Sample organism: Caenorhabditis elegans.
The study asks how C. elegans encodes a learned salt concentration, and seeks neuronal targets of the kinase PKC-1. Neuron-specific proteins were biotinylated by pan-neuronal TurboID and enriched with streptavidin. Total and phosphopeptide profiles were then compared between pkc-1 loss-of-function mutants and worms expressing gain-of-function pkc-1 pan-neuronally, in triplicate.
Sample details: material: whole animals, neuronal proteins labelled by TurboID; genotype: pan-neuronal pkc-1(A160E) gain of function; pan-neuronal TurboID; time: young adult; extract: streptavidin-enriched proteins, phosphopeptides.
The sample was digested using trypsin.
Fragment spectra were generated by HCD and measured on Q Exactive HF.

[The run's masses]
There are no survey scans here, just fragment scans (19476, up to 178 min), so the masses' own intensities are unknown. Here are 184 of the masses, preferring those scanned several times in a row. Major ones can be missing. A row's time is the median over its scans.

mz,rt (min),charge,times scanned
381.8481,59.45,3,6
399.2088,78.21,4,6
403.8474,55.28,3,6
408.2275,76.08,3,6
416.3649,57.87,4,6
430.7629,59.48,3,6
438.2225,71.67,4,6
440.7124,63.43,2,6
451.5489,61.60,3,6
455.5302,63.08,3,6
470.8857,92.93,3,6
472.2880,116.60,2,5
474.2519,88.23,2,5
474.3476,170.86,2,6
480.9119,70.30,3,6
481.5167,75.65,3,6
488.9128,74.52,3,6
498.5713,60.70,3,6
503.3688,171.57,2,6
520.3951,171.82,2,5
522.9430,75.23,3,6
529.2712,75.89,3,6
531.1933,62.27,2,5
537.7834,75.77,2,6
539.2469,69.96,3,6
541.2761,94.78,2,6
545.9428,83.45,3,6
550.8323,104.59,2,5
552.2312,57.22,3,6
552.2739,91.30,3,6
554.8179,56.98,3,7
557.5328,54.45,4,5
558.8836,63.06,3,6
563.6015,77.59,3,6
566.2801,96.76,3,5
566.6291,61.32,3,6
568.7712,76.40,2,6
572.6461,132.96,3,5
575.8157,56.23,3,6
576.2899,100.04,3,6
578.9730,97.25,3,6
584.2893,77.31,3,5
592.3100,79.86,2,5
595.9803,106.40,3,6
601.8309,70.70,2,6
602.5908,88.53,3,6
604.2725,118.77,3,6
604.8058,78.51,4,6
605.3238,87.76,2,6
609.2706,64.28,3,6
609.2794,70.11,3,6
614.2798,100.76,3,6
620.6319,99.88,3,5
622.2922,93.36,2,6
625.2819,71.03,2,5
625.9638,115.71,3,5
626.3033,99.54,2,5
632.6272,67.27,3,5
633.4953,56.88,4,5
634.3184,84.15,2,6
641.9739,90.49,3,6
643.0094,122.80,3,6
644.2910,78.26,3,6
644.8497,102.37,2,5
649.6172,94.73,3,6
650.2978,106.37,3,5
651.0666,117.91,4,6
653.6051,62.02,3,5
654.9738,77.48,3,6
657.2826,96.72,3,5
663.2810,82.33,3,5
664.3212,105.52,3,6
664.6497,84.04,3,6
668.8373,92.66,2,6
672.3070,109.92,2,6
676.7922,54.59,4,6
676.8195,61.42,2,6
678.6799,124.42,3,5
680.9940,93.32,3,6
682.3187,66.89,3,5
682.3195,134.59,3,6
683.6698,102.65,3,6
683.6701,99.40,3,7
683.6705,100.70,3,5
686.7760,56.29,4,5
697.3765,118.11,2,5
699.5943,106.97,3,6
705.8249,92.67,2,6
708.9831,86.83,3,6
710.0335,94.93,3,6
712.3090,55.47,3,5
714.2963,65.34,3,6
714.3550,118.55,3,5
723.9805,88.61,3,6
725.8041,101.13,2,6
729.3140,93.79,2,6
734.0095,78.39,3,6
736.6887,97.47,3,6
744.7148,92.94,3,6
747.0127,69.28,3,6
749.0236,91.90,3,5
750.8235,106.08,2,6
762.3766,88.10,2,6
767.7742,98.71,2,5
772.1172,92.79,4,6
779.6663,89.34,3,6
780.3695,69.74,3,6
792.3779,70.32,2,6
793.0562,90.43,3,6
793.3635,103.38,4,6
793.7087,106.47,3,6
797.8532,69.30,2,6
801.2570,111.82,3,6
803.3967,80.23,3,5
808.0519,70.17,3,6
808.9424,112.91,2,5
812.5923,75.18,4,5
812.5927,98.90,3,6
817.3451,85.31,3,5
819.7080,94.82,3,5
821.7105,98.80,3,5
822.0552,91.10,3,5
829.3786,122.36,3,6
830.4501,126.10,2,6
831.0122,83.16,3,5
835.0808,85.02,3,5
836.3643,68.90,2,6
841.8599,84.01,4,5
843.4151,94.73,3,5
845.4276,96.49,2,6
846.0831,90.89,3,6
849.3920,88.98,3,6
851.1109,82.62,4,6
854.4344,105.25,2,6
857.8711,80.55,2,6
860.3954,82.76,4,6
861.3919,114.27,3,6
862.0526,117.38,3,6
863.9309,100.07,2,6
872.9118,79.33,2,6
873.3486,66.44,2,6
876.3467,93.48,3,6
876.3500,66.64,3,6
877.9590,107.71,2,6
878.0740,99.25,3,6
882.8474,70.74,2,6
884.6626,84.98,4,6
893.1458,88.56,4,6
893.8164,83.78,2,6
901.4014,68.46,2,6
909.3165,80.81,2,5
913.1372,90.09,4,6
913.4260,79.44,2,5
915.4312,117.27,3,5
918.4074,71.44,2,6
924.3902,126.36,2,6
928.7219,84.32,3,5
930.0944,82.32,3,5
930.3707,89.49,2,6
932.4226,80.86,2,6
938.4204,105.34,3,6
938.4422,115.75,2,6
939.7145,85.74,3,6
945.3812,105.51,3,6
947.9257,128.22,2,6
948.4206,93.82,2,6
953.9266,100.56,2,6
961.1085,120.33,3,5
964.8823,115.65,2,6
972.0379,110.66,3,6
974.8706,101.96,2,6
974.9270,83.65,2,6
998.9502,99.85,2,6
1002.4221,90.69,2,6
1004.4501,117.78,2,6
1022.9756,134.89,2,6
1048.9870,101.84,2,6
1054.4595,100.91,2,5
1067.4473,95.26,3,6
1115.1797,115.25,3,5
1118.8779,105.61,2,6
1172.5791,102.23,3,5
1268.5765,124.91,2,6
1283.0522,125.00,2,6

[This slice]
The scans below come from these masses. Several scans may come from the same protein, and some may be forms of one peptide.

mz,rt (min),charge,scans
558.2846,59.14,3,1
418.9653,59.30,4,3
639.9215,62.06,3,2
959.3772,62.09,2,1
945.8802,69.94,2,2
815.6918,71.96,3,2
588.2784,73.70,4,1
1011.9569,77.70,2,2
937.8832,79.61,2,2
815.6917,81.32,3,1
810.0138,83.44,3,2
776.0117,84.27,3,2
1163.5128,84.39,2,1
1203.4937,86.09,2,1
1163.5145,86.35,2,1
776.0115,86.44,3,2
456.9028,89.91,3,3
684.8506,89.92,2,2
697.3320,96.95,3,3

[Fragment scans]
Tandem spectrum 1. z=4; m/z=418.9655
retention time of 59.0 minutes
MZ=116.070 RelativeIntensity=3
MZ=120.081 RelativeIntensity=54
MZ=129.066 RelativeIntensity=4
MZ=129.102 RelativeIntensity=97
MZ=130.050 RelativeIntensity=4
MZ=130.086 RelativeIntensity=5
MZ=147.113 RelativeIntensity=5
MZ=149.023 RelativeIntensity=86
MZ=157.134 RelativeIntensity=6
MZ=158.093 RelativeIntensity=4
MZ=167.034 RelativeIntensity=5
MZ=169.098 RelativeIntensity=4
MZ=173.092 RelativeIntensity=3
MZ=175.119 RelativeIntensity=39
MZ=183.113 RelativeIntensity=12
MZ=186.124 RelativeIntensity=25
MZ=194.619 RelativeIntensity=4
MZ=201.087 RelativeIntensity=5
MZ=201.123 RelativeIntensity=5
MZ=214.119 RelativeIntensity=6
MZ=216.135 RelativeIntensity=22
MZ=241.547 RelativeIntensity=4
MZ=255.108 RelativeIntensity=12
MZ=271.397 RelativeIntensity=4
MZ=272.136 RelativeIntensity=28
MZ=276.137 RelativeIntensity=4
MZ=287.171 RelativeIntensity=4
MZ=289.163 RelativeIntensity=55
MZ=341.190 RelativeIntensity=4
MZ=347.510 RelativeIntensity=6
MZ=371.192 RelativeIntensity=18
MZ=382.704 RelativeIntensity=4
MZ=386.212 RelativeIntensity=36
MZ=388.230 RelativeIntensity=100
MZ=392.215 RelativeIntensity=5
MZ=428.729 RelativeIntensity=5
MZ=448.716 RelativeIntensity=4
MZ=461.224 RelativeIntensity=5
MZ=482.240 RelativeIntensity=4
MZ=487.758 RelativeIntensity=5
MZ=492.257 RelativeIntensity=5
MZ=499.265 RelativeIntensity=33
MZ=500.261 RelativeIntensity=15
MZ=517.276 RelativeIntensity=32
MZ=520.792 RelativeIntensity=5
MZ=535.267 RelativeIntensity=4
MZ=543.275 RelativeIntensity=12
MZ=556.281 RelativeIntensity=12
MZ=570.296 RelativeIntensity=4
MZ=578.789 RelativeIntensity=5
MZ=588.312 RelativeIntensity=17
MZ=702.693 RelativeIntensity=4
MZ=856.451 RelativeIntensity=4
Peptide call: SKAEKHEFQAEVNR [0.99]
Identified fragments:
y1	175.12
y2	289.16
y3	388.23
y3²⁺	194.62
y4	517.28
y5	588.31
b2	216.14
b3	287.17
b6²⁺	341.19
b9²⁺	543.28
b10²⁺	578.79
y1-NH3	158.09
y2-NH3	272.14
y4-H2O	499.27
y5-H2O	570.30
internal AE-CO	173.09
internal VN-CO	186.12
internal AE	201.09
internal VN	214.12
internal FQ	276.14
immonium F	120.08

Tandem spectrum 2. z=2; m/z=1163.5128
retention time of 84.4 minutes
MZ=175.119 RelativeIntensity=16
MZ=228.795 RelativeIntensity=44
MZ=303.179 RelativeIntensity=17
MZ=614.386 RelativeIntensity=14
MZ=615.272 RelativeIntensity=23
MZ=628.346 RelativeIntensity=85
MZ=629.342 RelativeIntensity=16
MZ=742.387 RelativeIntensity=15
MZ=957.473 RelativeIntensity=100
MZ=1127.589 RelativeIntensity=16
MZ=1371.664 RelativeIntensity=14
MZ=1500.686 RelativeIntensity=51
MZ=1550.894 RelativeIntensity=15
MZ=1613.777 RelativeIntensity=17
Peptide call: STS(+79.97)AASGAIEDEAVSQNPEVQR [0.30]; or STSAAS(+79.97)GAIEDEAVSQNPEVQR [0.25]; or S(+79.97)TSAASGAIEDEAVSQNPEVQR [0.15]; or ST(+79.97)SAASGAIEDEAVSQNPEVQR [0.15]
Identified fragments (best match):
y1	175.12
y2	303.18
y5	628.35
y6	742.39
y8	957.47
y10	1127.59
y12	1371.66
y13	1500.69
y14	1613.78
b8-H3PO4	615.27

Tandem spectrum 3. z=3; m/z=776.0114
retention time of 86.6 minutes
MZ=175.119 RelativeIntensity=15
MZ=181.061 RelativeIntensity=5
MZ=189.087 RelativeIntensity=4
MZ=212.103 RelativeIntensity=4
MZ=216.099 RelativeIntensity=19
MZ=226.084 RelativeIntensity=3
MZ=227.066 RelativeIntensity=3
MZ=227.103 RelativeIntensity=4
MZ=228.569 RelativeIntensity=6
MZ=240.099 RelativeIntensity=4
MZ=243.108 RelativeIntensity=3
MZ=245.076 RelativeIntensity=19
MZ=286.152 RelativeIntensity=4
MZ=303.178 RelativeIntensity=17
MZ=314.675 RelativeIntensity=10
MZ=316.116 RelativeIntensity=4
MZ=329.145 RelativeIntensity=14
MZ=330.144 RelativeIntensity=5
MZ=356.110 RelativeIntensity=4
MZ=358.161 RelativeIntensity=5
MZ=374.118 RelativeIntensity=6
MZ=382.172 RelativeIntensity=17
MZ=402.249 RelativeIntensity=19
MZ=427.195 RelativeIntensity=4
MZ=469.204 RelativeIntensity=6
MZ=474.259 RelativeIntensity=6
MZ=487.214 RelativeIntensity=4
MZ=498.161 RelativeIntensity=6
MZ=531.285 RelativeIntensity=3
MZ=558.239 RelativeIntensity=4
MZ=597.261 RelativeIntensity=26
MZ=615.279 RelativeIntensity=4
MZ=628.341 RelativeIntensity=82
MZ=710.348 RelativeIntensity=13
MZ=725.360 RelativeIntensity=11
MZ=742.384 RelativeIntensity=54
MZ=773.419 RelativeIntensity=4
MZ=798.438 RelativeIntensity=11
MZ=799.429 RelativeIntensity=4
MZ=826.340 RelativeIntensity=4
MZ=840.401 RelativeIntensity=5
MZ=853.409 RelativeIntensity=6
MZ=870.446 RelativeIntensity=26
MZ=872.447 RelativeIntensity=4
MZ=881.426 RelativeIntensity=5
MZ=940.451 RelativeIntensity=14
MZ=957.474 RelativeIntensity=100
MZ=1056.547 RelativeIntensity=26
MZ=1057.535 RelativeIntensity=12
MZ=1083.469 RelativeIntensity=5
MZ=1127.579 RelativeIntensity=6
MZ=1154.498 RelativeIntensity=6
Peptide call: STS(+79.97)AASGAIEDEAVSQNPEVQR [0.85]
Identified fragments:
y1	175.12
y2	303.18
y3	402.25
y4	531.29
y5	628.34
y5²⁺	314.68
y6	742.38
y7	870.45
y8	957.47
y9	1056.55
y10	1127.58
b2	189.09
b5	498.16
b9	826.34
y2-NH3	286.15
y6-NH3	725.36
y7-NH3	853.41
y8-NH3	940.45
b4-H3PO4	329.15
b6-H3PO4	487.21
b8-H3PO4	615.28
internal NP	212.10
internal SQ	216.10
internal ED-H2O	227.07
internal PE	227.10
internal QN	243.11
internal ED	245.08
internal DEA	316.12
internal SQN	330.14
internal EDE-H2O	356.11
internal IED	358.16
internal EDE	374.12
internal SQNP	427.20
internal QNPE	469.20

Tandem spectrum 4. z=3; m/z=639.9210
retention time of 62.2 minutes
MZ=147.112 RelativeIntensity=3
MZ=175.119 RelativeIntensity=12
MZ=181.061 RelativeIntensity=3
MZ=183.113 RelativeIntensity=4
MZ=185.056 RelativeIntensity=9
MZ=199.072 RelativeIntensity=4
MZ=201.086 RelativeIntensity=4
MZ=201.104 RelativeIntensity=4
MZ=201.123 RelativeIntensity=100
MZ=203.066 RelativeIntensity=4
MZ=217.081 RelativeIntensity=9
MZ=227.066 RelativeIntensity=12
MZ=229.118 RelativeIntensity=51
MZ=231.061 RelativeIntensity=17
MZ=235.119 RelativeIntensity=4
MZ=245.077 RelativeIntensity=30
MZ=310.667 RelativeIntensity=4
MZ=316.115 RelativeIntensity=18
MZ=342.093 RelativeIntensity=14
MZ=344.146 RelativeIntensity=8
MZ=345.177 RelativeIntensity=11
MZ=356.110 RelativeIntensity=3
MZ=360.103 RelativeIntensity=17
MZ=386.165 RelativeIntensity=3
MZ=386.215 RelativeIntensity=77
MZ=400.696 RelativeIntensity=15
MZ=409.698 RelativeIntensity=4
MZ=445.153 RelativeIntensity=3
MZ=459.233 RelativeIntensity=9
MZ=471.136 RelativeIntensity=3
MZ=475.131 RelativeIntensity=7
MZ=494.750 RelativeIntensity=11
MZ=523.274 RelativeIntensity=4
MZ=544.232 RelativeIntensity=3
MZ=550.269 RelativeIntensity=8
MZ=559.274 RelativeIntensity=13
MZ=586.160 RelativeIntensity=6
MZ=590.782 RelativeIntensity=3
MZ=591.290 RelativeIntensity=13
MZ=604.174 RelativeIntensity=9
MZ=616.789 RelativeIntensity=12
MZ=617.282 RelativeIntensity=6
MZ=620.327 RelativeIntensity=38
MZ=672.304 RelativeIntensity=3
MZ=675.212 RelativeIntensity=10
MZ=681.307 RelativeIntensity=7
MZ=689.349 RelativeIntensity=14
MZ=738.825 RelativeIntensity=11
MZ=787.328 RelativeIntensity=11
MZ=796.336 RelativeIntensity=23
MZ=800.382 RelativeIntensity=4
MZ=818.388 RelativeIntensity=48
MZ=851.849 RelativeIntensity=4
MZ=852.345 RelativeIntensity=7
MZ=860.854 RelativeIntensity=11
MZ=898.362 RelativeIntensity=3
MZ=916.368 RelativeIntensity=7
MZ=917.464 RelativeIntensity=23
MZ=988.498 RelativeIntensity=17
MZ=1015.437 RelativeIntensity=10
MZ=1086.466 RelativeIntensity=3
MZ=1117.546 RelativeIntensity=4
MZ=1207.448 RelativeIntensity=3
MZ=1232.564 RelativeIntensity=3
Peptide call: VEDDEDEAVES(+79.97)PHPNR [0.99]
Identified fragments:
y1	175.12
y3	386.22
y4	523.27
y5	620.33
y5²⁺	310.67
y6	787.33
y7	916.37
y8	1015.44
y9	1086.47
b2	229.12
b3	344.15
y6-H3PO4	689.35
y6-H3PO4²⁺	345.18
y7-H3PO4	818.39
y7-H2O	898.36
y7-H3PO4²⁺	409.70
y8-H3PO4	917.46
y8-H3PO4²⁺	459.23
y9-H3PO4	988.50
y9-H3PO4²⁺	494.75
y10-H3PO4	1117.55
y10-H3PO4²⁺	559.27
y11-H3PO4	1232.56
y11-H3PO4²⁺	616.79
y12-H3PO4²⁺	681.31
y13-H3PO4²⁺	738.83
y14-H3PO4²⁺	796.34
y15-H3PO4²⁺	860.85
a2	201.12
internal EA	201.09
internal DD-CO	203.07
internal ED-CO	217.08
internal ED-H2O	227.07
internal DD	231.06
internal PH	235.12
internal ED	245.08
internal DEA	316.12
internal EDD-H2O	342.09
internal EDD	360.10
internal DDED	475.13

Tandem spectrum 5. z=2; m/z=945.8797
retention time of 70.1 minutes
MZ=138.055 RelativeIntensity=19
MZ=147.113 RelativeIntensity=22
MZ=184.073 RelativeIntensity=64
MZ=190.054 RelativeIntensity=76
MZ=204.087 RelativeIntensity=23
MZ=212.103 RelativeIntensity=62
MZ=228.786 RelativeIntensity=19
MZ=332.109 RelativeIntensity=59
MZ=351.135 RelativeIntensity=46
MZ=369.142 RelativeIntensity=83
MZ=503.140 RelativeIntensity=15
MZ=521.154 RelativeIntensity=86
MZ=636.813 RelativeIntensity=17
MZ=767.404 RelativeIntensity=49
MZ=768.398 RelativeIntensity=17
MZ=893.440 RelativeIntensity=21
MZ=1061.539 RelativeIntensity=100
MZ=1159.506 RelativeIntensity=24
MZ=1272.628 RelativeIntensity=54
Peptide call: (+42.01)-M(+15.99)DDTPNPAGS(+79.97)PHDASIK [0.90]
Identified fragments:
y1	147.11
y7	767.40
y11	1159.51
b1	190.05
b4	521.15
y9-H3PO4	893.44
y11-H3PO4	1061.54
y13-H3PO4	1272.63
b4-H2O	503.14
internal PN	212.10
internal DDT	332.11

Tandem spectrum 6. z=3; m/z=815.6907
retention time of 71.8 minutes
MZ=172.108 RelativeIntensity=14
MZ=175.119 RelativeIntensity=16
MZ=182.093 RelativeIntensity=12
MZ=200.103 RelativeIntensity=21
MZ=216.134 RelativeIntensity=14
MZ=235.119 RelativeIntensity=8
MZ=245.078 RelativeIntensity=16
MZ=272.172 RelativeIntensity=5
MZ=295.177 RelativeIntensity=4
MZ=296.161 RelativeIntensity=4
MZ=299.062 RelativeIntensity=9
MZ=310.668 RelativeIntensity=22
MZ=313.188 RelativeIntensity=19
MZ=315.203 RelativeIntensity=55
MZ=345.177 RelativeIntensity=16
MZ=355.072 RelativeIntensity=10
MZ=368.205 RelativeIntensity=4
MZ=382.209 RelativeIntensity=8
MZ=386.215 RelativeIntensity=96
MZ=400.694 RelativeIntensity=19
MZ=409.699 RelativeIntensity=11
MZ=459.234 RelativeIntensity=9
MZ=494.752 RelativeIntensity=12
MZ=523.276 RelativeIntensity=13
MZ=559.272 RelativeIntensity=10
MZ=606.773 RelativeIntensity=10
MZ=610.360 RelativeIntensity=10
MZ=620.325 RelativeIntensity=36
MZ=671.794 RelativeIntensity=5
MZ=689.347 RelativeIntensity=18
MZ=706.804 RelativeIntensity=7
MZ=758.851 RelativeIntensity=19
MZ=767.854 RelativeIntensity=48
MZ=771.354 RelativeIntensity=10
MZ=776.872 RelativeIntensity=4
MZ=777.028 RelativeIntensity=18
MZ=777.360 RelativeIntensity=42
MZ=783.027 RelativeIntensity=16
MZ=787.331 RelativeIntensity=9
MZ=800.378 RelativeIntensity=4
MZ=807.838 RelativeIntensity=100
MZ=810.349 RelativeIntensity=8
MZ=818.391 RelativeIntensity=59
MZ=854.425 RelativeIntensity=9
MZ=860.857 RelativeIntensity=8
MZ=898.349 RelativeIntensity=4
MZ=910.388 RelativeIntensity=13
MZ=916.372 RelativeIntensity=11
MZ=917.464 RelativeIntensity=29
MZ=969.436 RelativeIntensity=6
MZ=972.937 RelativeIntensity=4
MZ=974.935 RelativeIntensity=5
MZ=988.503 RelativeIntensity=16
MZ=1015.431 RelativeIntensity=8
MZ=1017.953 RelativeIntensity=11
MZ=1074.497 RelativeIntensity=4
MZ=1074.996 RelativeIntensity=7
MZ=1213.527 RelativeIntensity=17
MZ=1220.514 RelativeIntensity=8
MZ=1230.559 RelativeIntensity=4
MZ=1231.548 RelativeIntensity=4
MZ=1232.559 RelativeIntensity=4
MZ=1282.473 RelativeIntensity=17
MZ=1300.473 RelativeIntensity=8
Compared with scan 4, the neutral mass is about 527.31 Da heavier. Shared peaks include that scan's y1, y3, y4, y5, y5²⁺, y6, y7 and y8.
Peptide call: QALSKVEDDEDEAVES(+79.97)PHPNR [0.99]
Identified fragments:
y1	175.12
y3	386.22
y4	523.28
y5	620.33
y5²⁺	310.67
y6	787.33
y7	916.37
y8	1015.43
b2	200.10
b3	313.19
b11	1230.56
y3-H2O	368.21
y6-H3PO4	689.35
y6-H3PO4²⁺	345.18
y7-H3PO4	818.39
y7-H2O	898.35
y7-H3PO4²⁺	409.70
y8-H3PO4	917.46
y8-H3PO4²⁺	459.23
y9-H3PO4	988.50
y9-H3PO4²⁺	494.75
y10-H3PO4²⁺	559.27
y11-H3PO4	1232.56
y15-H3PO4²⁺	860.86
y16-H3PO4²⁺	910.39
y18-H3PO4²⁺	1017.95
y19-H3PO4²⁺	1074.50
b2-H2O	182.09
b3-H2O	295.18
b3-NH3	296.16
b4-H2O	382.21
b6-NH3	610.36
b8-NH3	854.43
b11-NH3	1213.53
b11-H2O²⁺	606.77
b12-NH3²⁺	671.79
b13-H2O²⁺	706.80
a2	172.11
precursor-H3PO4³⁺	783.03
internal SK	216.13
internal PH	235.12
internal ED	245.08
internal SKV	315.20
y19-H3PO4²⁺ isotope	1075.00

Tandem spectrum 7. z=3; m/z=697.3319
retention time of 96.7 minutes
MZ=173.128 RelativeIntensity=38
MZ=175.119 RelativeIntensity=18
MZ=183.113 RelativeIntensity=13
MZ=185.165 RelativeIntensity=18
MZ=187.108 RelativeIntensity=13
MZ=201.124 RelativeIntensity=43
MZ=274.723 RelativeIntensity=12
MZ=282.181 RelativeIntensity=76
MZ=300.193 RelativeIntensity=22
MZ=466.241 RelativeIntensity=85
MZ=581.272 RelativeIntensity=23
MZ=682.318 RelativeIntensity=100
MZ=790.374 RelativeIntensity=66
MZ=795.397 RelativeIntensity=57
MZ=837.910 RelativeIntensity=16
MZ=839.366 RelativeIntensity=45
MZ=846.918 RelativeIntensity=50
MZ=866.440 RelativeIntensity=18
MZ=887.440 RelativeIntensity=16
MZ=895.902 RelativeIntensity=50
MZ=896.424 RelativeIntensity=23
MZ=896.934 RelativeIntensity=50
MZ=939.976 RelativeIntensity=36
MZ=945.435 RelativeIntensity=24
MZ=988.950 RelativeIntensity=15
Peptide call: LSVLTERS(+79.97)EEALTDYQR [0.95]
Identified fragments:
y1	175.12
y3	466.24
y4	581.27
y5	682.32
y6	795.40
y7	866.44
y13²⁺	839.37
y14²⁺	895.90
y15²⁺	945.44
y16²⁺	988.95
b2	201.12
b3	300.19
y13-H3PO4²⁺	790.37
y14-H3PO4²⁺	846.92
y16-H3PO4²⁺	939.98
b2-H2O	183.11
b3-H2O	282.18
a2	173.13
internal SV	187.11

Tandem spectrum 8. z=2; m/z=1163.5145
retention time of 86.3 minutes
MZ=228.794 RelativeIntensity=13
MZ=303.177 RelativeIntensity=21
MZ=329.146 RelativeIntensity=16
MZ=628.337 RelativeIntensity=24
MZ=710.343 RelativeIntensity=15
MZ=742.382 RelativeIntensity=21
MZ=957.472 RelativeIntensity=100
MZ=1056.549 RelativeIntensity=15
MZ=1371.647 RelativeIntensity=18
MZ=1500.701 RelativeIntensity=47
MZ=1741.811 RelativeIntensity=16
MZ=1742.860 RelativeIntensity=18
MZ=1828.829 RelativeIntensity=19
Peptide call: STS(+79.97)AASGAIEDEAVSQNPEVQR [0.35]; or ST(+79.97)SAASGAIEDEAVSQNPEVQR [0.20]; or S(+79.97)TSAASGAIEDEAVSQNPEVQR [0.20]; or STSAAS(+79.97)GAIEDEAVSQNPEVQR [0.15]
Identified fragments (best match):
y2	303.18
y5	628.34
y6	742.38
y8	957.47
y9	1056.55
y12	1371.65
y13	1500.70
y16	1741.81
b4-H3PO4	329.15

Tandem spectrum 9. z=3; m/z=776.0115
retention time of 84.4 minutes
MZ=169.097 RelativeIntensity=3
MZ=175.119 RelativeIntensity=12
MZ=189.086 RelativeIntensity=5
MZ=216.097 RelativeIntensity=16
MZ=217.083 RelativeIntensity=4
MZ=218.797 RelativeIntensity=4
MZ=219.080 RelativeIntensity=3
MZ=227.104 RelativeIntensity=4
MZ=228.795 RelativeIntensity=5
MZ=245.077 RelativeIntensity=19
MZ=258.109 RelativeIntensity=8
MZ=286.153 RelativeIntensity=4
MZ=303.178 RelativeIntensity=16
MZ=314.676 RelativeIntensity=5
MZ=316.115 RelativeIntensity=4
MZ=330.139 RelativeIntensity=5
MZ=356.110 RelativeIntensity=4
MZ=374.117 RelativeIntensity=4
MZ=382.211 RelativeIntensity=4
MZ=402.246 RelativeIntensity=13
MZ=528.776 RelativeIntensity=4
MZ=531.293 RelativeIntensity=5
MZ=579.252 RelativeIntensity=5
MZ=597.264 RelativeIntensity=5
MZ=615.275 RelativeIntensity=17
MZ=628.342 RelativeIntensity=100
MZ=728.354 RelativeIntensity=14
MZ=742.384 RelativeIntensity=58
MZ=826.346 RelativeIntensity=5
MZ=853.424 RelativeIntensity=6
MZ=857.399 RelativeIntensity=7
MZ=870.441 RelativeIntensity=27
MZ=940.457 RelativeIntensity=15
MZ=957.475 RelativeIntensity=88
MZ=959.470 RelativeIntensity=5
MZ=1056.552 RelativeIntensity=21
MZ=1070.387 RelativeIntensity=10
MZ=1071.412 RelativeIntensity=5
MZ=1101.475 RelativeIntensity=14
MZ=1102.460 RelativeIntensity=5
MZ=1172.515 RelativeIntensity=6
Peptide call: STS(+79.97)AASGAIEDEAVSQNPEVQR [0.45]; or STSAAS(+79.97)GAIEDEAVSQNPEVQR [0.45]
Identified fragments (best match):
y1	175.12
y2	303.18
y3	402.25
y4	531.29
y5	628.34
y5²⁺	314.68
y6	742.38
y7	870.44
y8	957.48
y9	1056.55
y9²⁺	528.78
b2	189.09
b9	826.35
y2-NH3	286.15
y7-NH3	853.42
y8-NH3	940.46
b3-H3PO4	258.11
b8-H3PO4	615.28
b9-H3PO4	728.35
b10-H3PO4	857.40
b12-H3PO4	1101.48
b13-H3PO4	1172.52
internal SQ	216.10
internal ED-CO	217.08
internal PE	227.10
internal ED	245.08
internal DEA	316.12
internal SQN	330.14
internal EDE-H2O	356.11
internal EDE	374.12

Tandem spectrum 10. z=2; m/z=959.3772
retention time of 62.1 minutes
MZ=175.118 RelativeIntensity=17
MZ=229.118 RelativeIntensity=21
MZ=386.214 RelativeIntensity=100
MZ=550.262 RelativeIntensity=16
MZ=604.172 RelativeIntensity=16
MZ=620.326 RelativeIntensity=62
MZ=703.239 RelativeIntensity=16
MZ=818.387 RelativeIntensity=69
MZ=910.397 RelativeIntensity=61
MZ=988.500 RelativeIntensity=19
Same neutral mass as scan 4, in a different charge state and at about the same time. The peaks in common include scan 4's b2, y1, y3 and y5.
Peptide call: VEDDEDEAVES(+79.97)PHPNR [0.90]
Identified fragments:
y1	175.12
y3	386.21
y5	620.33
b2	229.12
b6	703.24
y7-H3PO4	818.39
y9-H3PO4	988.50

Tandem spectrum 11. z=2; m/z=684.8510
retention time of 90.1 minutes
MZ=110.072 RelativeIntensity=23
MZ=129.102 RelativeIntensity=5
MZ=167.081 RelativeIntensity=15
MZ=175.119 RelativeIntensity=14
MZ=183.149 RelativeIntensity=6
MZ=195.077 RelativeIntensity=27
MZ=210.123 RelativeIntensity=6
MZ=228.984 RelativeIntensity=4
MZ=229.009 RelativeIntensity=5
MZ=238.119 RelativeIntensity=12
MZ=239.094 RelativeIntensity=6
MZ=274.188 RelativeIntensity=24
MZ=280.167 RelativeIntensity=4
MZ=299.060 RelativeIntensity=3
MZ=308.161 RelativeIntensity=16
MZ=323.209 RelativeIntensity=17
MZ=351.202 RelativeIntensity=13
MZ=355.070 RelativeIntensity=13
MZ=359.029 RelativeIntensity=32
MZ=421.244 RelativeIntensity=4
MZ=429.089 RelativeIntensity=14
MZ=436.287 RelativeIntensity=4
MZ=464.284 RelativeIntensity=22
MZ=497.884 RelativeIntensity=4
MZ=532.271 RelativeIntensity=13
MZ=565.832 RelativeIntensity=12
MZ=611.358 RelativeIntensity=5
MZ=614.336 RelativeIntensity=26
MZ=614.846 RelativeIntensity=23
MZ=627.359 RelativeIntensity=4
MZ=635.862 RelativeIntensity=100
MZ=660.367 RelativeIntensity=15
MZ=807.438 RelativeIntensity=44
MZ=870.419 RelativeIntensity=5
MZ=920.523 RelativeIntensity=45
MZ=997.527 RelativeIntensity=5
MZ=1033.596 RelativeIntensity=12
Peptide call: AS(+79.97)PIIFKEEVR [0.99]
Identified fragments:
y1	175.12
y2	274.19
y4	532.27
y5	660.37
y6	807.44
y7	920.52
y8	1033.60
y9²⁺	565.83
b3-H3PO4	238.12
b4-H3PO4	351.20
b5-H3PO4	464.28
b6-H3PO4	611.36
b9-H3PO4	997.53
precursor-H3PO4²⁺	635.86

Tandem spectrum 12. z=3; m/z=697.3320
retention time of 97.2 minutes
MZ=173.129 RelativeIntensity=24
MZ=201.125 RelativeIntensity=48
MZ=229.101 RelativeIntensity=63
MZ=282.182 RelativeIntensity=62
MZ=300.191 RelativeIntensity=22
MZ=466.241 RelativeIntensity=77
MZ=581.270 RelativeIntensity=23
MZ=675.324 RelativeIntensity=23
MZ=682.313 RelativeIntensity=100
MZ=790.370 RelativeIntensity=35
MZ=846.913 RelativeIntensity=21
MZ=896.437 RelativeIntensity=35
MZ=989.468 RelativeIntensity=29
Same precursor as scan 7. The peaks in common include scan 7's b2, b3, y3, y4 and y5.
Peptide call: LSVLTERS(+79.97)EEALTDYQR [0.85]
Identified fragments:
y3	466.24
y4	581.27
y5	682.31
b2	201.13
b3	300.19
y11-H3PO4²⁺	675.32
y13-H3PO4²⁺	790.37
y14-H3PO4²⁺	846.91
y15-H3PO4²⁺	896.44
b3-H2O	282.18
a2	173.13

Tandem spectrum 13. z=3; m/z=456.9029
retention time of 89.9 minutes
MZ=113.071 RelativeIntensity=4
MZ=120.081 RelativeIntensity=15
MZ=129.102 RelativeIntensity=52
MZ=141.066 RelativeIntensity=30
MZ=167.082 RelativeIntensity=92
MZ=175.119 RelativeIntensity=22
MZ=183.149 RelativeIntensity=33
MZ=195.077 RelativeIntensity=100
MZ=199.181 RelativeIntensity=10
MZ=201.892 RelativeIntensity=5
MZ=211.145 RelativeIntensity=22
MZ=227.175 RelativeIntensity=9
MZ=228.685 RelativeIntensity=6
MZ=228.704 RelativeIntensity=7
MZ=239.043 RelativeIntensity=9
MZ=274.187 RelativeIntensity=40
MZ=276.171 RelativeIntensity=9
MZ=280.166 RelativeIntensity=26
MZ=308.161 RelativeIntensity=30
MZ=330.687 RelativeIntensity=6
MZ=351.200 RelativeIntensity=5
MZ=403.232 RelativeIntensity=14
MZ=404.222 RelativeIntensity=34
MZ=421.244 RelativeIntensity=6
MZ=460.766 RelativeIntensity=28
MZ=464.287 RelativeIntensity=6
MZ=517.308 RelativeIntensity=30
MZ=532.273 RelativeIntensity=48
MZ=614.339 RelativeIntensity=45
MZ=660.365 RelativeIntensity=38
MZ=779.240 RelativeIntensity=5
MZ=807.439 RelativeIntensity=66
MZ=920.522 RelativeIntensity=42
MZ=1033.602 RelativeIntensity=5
The same neutral mass as scan 11, in a different charge state and at about the same time. Recurring here: that scan's y1, y2, y4, y5, y6, y7 and y8.
Peptide call: AS(+79.97)PIIFKEEVR [0.99]
Identified fragments:
y1	175.12
y2	274.19
y3	403.23
y4	532.27
y5	660.37
y5²⁺	330.69
y6	807.44
y6²⁺	404.22
y7	920.52
y7²⁺	460.77
y8	1033.60
y8²⁺	517.31
b2	239.04
b2-H3PO4	141.07
b4-H3PO4	351.20
b5-H3PO4	464.29
internal PI-CO	183.15
internal II-CO	199.18
internal PI	211.15
internal II	227.18
internal FK	276.17
immonium F	120.08

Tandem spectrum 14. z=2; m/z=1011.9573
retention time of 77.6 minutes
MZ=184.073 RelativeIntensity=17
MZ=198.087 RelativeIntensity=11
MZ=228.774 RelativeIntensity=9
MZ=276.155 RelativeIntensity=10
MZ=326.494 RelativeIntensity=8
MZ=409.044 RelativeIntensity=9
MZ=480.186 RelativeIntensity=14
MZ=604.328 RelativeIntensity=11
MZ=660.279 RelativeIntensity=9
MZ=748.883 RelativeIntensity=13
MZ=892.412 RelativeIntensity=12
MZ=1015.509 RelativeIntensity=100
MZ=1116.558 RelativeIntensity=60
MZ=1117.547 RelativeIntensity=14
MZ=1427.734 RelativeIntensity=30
Peptide call: EGGGQS(+79.97)PTLTPENANTIEK [0.90]
Identified fragments:
y2	276.16
y5	604.33
y9	1015.51
y10	1116.56
y13	1427.73
y14-H3PO4²⁺	748.88

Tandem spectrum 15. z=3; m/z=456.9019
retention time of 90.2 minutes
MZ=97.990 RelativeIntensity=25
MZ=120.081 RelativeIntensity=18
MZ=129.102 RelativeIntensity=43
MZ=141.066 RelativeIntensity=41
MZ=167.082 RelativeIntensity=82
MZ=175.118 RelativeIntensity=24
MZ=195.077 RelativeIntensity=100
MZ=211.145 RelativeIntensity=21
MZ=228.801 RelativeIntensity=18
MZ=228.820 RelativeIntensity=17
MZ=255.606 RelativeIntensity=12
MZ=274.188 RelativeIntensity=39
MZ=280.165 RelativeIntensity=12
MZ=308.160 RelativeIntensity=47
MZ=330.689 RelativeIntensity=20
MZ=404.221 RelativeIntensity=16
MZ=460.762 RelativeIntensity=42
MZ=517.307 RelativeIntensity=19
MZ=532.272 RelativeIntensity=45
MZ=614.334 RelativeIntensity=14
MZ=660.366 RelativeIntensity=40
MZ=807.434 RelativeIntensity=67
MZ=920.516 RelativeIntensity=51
The same precursor as scan 13 and at about the same time. Recurring here: scan 13's y4, y5, y5²⁺, y6, y6²⁺, y7, y7²⁺ and y8²⁺.
Peptide call: AS(+79.97)PIIFKEEVR [0.99]
Identified fragments:
y1	175.12
y2	274.19
y4	532.27
y5	660.37
y5²⁺	330.69
y6	807.43
y6²⁺	404.22
y7	920.52
y7²⁺	460.76
y8²⁺	517.31
b2-H3PO4	141.07
internal PI	211.15
immonium F	120.08

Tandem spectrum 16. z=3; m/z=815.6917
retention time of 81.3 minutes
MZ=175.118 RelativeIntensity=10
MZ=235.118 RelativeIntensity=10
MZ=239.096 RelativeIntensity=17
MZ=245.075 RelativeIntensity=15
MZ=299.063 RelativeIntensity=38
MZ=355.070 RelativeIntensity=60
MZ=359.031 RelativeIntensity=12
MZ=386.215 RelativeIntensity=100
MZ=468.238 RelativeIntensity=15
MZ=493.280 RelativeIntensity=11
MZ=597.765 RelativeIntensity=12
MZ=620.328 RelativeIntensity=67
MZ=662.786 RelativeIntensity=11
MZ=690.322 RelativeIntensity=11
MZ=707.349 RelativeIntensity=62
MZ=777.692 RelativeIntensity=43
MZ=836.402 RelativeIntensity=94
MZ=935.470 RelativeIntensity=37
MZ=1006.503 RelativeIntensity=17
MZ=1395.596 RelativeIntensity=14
Same precursor as scan 6, but 9 min later. A modification may sit on another residue here, which would move the fragments between the two sites. Recurring here: scan 6's y1, y3 and y5.
Peptide call: QALS(+79.97)KVEDDEDEAVESPHPNR [0.90]
Identified fragments:
y1	175.12
y3	386.22
y5	620.33
y8	935.47
y8²⁺	468.24
y9	1006.50
y12²⁺	690.32
b6	707.35
b7	836.40
internal PH	235.12
internal ED	245.08

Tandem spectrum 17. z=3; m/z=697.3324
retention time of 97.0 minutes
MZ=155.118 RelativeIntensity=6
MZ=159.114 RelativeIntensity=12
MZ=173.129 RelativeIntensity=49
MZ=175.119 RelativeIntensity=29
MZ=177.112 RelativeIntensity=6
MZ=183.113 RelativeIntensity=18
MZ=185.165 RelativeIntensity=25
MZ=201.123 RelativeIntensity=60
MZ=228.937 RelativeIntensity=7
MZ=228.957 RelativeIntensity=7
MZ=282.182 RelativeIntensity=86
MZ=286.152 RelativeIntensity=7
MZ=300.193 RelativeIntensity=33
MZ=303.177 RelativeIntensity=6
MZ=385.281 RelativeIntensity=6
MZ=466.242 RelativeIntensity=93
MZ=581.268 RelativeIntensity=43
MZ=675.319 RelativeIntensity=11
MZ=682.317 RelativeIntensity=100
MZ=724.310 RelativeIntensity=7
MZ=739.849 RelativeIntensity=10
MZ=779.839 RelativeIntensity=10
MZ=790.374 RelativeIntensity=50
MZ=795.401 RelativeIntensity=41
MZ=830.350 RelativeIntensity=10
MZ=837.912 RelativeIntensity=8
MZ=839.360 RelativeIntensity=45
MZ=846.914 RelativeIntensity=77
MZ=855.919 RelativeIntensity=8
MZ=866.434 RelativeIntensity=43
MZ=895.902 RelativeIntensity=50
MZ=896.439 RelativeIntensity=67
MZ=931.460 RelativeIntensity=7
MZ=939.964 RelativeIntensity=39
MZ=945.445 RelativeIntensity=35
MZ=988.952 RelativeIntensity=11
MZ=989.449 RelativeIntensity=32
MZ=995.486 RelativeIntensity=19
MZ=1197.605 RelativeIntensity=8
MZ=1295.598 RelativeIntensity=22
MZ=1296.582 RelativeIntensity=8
Same precursor as scan 12 and at about the same time. The peaks in common include scan 12's b2, b3, y3, y4 and y5.
Peptide call: LSVLTERS(+79.97)EEALTDYQR [0.99]
Identified fragments:
y1	175.12
y2	303.18
y3	466.24
y4	581.27
y5	682.32
y6	795.40
y7	866.43
y8	995.49
y11²⁺	724.31
y13²⁺	839.36
y14²⁺	895.90
y15²⁺	945.45
y16²⁺	988.95
b2	201.12
b3	300.19
b11	1295.60
y2-NH3	286.15
y12-H3PO4²⁺	739.85
y12-H2O²⁺	779.84
y13-H3PO4²⁺	790.37
y13-H2O²⁺	830.35
y14-H3PO4²⁺	846.91
y16-H3PO4²⁺	939.96
b2-H2O	183.11
b3-H2O	282.18
b11-H3PO4	1197.61
a2	173.13

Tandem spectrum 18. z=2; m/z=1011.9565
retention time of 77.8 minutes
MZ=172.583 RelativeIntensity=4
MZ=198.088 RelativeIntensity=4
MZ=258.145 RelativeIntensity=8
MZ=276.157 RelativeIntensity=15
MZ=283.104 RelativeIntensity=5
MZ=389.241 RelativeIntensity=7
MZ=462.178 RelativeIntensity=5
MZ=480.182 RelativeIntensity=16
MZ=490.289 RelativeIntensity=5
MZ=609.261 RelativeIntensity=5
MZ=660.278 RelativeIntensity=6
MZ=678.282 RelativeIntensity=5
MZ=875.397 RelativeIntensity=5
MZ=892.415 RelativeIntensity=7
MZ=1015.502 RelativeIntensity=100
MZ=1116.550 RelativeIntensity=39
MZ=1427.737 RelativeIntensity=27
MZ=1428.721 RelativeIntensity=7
The same precursor as scan 14 and at about the same time. The peaks in common include scan 14's y2, y9, y10 and y13.
Peptide call: EGGGQS(+79.97)PTLTPENANTIEK [0.90]
Identified fragments:
y2	276.16
y3	389.24
y4	490.29
y9	1015.50
y10	1116.55
y13	1427.74
y2-H2O	258.15
b4-H2O	283.10

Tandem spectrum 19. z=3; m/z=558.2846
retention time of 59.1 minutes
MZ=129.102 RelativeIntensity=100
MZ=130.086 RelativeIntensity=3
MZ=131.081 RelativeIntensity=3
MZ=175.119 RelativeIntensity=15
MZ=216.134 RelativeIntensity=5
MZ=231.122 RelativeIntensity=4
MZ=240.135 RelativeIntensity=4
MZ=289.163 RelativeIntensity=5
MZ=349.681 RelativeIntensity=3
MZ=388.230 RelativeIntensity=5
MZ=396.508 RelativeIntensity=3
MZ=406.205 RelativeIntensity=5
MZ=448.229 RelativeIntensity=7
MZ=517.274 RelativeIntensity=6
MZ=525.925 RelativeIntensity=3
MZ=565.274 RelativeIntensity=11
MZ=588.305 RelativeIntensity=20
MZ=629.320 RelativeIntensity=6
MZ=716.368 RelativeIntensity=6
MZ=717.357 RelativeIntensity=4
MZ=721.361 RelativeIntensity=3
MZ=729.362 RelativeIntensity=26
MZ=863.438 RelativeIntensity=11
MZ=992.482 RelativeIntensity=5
Same neutral mass as scan 1, at another charge and at about the same time. Shared peaks include scan 1's b2, y1, y2, y3, y4 and y5.
Peptide call: SKAEKHEFQAEVNR [0.99]
Identified fragments:
y1	175.12
y2	289.16
y3	388.23
y4	517.27
y5	588.31
y6	716.37
y7	863.44
y8	992.48
y9²⁺	565.27
y10²⁺	629.32
y12²⁺	729.36
b2	216.13
y6-H2O²⁺	349.68

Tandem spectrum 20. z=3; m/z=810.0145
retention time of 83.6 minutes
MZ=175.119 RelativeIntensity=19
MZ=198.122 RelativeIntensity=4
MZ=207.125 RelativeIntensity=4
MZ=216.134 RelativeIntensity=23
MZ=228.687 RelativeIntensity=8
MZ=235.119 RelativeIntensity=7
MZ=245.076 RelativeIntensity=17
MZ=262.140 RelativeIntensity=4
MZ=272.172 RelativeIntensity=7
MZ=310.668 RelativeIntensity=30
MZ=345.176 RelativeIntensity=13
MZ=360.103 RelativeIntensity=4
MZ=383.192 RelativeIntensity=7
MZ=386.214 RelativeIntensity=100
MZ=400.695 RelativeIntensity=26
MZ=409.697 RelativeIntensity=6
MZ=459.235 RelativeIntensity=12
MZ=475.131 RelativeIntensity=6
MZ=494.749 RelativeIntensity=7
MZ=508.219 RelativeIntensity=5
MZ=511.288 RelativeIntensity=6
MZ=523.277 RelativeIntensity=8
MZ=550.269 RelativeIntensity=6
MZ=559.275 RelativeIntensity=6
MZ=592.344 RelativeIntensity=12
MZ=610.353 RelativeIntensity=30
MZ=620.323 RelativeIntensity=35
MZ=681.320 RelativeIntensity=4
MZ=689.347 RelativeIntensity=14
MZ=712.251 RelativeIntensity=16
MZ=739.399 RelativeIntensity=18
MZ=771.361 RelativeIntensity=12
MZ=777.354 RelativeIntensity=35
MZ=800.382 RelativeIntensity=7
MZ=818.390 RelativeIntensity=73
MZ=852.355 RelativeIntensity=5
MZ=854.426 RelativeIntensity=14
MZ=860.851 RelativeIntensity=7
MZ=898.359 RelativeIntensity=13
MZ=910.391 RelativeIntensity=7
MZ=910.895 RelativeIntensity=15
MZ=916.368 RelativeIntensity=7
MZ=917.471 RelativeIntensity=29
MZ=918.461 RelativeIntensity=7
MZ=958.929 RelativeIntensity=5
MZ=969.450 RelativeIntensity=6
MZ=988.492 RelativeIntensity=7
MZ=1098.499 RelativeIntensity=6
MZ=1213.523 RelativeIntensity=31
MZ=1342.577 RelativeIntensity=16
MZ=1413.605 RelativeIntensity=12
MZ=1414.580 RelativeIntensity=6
Against scan 6, the neutral mass is about 17.03 Da lighter. Shared peaks include that scan's y1, y3, y4, y5, y5²⁺ and y7. Shifted by that mass: that scan's b11 to 1213.52.
Peptide call: (-17.03)-QALSKVEDDEDEAVES(+79.97)PHPNR [0.99]
Identified fragments:
y1	175.12
y3	386.21
y4	523.28
y4²⁺	262.14
y5	620.32
y5²⁺	310.67
y7	916.37
y8²⁺	508.22
b4	383.19
b5	511.29
b6	610.35
b7	739.40
b8	854.43
b9	969.45
b10	1098.50
b11	1213.52
b12	1342.58
b13	1413.61
y6-H3PO4	689.35
y6-H3PO4²⁺	345.18
y7-H3PO4	818.39
y7-H2O	898.36
y7-H3PO4²⁺	409.70
y8-H3PO4	917.47
y8-H3PO4²⁺	459.24
y9-H3PO4	988.49
y9-H3PO4²⁺	494.75
y10-H3PO4²⁺	559.28
y15-H3PO4²⁺	860.85
y16-H3PO4²⁺	910.39
b6-H2O	592.34
precursor-H3PO4³⁺	777.35
internal SK-H2O	198.12
internal PH-CO	207.13
internal SK	216.13
internal PH	235.12
internal ED	245.08
internal EDD	360.10
internal DDED	475.13
y16-H3PO4²⁺ isotope	910.90

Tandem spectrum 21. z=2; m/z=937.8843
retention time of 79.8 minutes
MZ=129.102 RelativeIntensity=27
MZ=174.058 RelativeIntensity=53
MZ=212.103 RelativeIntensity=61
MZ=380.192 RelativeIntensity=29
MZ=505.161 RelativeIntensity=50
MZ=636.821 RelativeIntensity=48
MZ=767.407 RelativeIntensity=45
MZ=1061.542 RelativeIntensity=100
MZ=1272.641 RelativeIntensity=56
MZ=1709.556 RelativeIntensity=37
Relative to scan 5, this peptide measures about 15.99 Da lighter. Shared peaks include that scan's y7. Shifted by that mass: scan 5's b1 to 174.06, b4 to 505.16.
Peptide call: (+42.01)-MDDTPNPAGS(+79.97)PHDASIK [0.90]
Identified fragments:
y7	767.41
b1	174.06
b4	505.16
y1-H2O	129.10
y11-H3PO4	1061.54
y13-H3PO4	1272.64
y13-H3PO4²⁺	636.82
internal PN	212.10
internal PNPA	380.19

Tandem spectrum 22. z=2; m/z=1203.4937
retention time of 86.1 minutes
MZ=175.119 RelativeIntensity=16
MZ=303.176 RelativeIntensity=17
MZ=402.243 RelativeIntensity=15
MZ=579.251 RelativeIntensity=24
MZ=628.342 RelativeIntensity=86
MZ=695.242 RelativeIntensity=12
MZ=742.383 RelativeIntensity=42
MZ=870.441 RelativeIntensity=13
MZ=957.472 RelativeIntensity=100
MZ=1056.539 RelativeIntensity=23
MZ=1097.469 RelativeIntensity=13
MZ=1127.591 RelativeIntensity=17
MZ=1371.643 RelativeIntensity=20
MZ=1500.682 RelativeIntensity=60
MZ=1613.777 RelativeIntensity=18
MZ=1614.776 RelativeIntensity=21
Peptide call: STS(+79.97)AAS(+79.97)GAIEDEAVSQNPEVQR [0.30]; or ST(+79.97)SAAS(+79.97)GAIEDEAVSQNPEVQR [0.20]; or ST(+79.97)S(+79.97)AASGAIEDEAVSQNPEVQR [0.15]; or S(+79.97)TSAAS(+79.97)GAIEDEAVSQNPEVQR [0.10]
Identified fragments (best match):
y1	175.12
y2	303.18
y3	402.24
y5	628.34
y6	742.38
y7	870.44
y8	957.47
y9	1056.54
y12	1371.64
y13	1500.68
y14	1613.78
b8-H3PO4	695.24
y14 isotope	1614.78

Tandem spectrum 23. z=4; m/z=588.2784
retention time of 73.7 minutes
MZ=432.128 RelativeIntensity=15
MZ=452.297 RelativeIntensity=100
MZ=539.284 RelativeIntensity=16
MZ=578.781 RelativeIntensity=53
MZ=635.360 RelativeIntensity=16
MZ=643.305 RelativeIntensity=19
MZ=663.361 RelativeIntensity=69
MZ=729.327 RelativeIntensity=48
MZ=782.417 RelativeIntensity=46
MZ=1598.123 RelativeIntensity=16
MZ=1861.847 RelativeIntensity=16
Peptide call: LRS(+79.97)ILTEGDEGSETPKSDAHK [0.90]
Identified fragments:
y7	782.42
y11²⁺	578.78
y12²⁺	643.31
y14²⁺	729.33
b5	663.36
b4-H3PO4	452.30
a5	635.36

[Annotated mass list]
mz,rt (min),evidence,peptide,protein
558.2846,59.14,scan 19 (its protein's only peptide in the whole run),SKAEKHEFQAEVNR,enpl-1 (rests on one peptide)
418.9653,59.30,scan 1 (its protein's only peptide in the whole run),SKAEKHEFQAEVNR,enpl-1 (rests on one peptide)
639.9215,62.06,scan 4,VEDDEDEAVES(+79.97)PHPNR,mct-4
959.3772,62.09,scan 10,VEDDEDEAVES(+79.97)PHPNR,mct-4
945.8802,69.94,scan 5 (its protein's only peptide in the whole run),(+42.01)-M(+15.99)DDTPNPAGS(+79.97)PHDASIK,egl-13 (rests on one peptide)
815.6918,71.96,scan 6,QALSKVEDDEDEAVES(+79.97)PHPNR,mct-4
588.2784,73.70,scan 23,LRS(+79.97)ILTEGDEGSETPKSDAHK,mct-4
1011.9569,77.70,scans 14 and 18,EGGGQS(+79.97)PTLTPENANTIEK,cec-10
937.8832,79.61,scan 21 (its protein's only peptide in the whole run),(+42.01)-MDDTPNPAGS(+79.97)PHDASIK,egl-13 (rests on one peptide)
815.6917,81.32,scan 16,QALS(+79.97)KVEDDEDEAVESPHPNR,mct-4
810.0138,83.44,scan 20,(-17.03)-QALSKVEDDEDEAVES(+79.97)PHPNR,mct-4
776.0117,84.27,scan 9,STS(+79.97)AASGAIEDEAVSQNPEVQR (site uncertain),mct-4
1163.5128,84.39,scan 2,STS(+79.97)AASGAIEDEAVSQNPEVQR (site uncertain),mct-4
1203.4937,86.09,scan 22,STS(+79.97)AAS(+79.97)GAIEDEAVSQNPEVQR (only a guess),"mct-4, if the peptide is right"
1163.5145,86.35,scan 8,STS(+79.97)AASGAIEDEAVSQNPEVQR (site uncertain),mct-4
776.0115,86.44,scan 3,STS(+79.97)AASGAIEDEAVSQNPEVQR,mct-4
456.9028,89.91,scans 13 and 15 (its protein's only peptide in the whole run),AS(+79.97)PIIFKEEVR,syx-18 (rests on one peptide)
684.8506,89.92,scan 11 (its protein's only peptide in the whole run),AS(+79.97)PIIFKEEVR,syx-18 (rests on one peptide)
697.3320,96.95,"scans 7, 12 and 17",LSVLTERS(+79.97)EEALTDYQR,mct-4

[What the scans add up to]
- Scans 2, 3, 4, 6, 7, 8, 9, 10, 12, 16, 17, 20 and 23: 5 peptides of MFS domain-containing protein (mct-4, H2L0E6). These scans cover residues 272-335 and 715-731 of its 777 residues. Scan 22 may belong here too.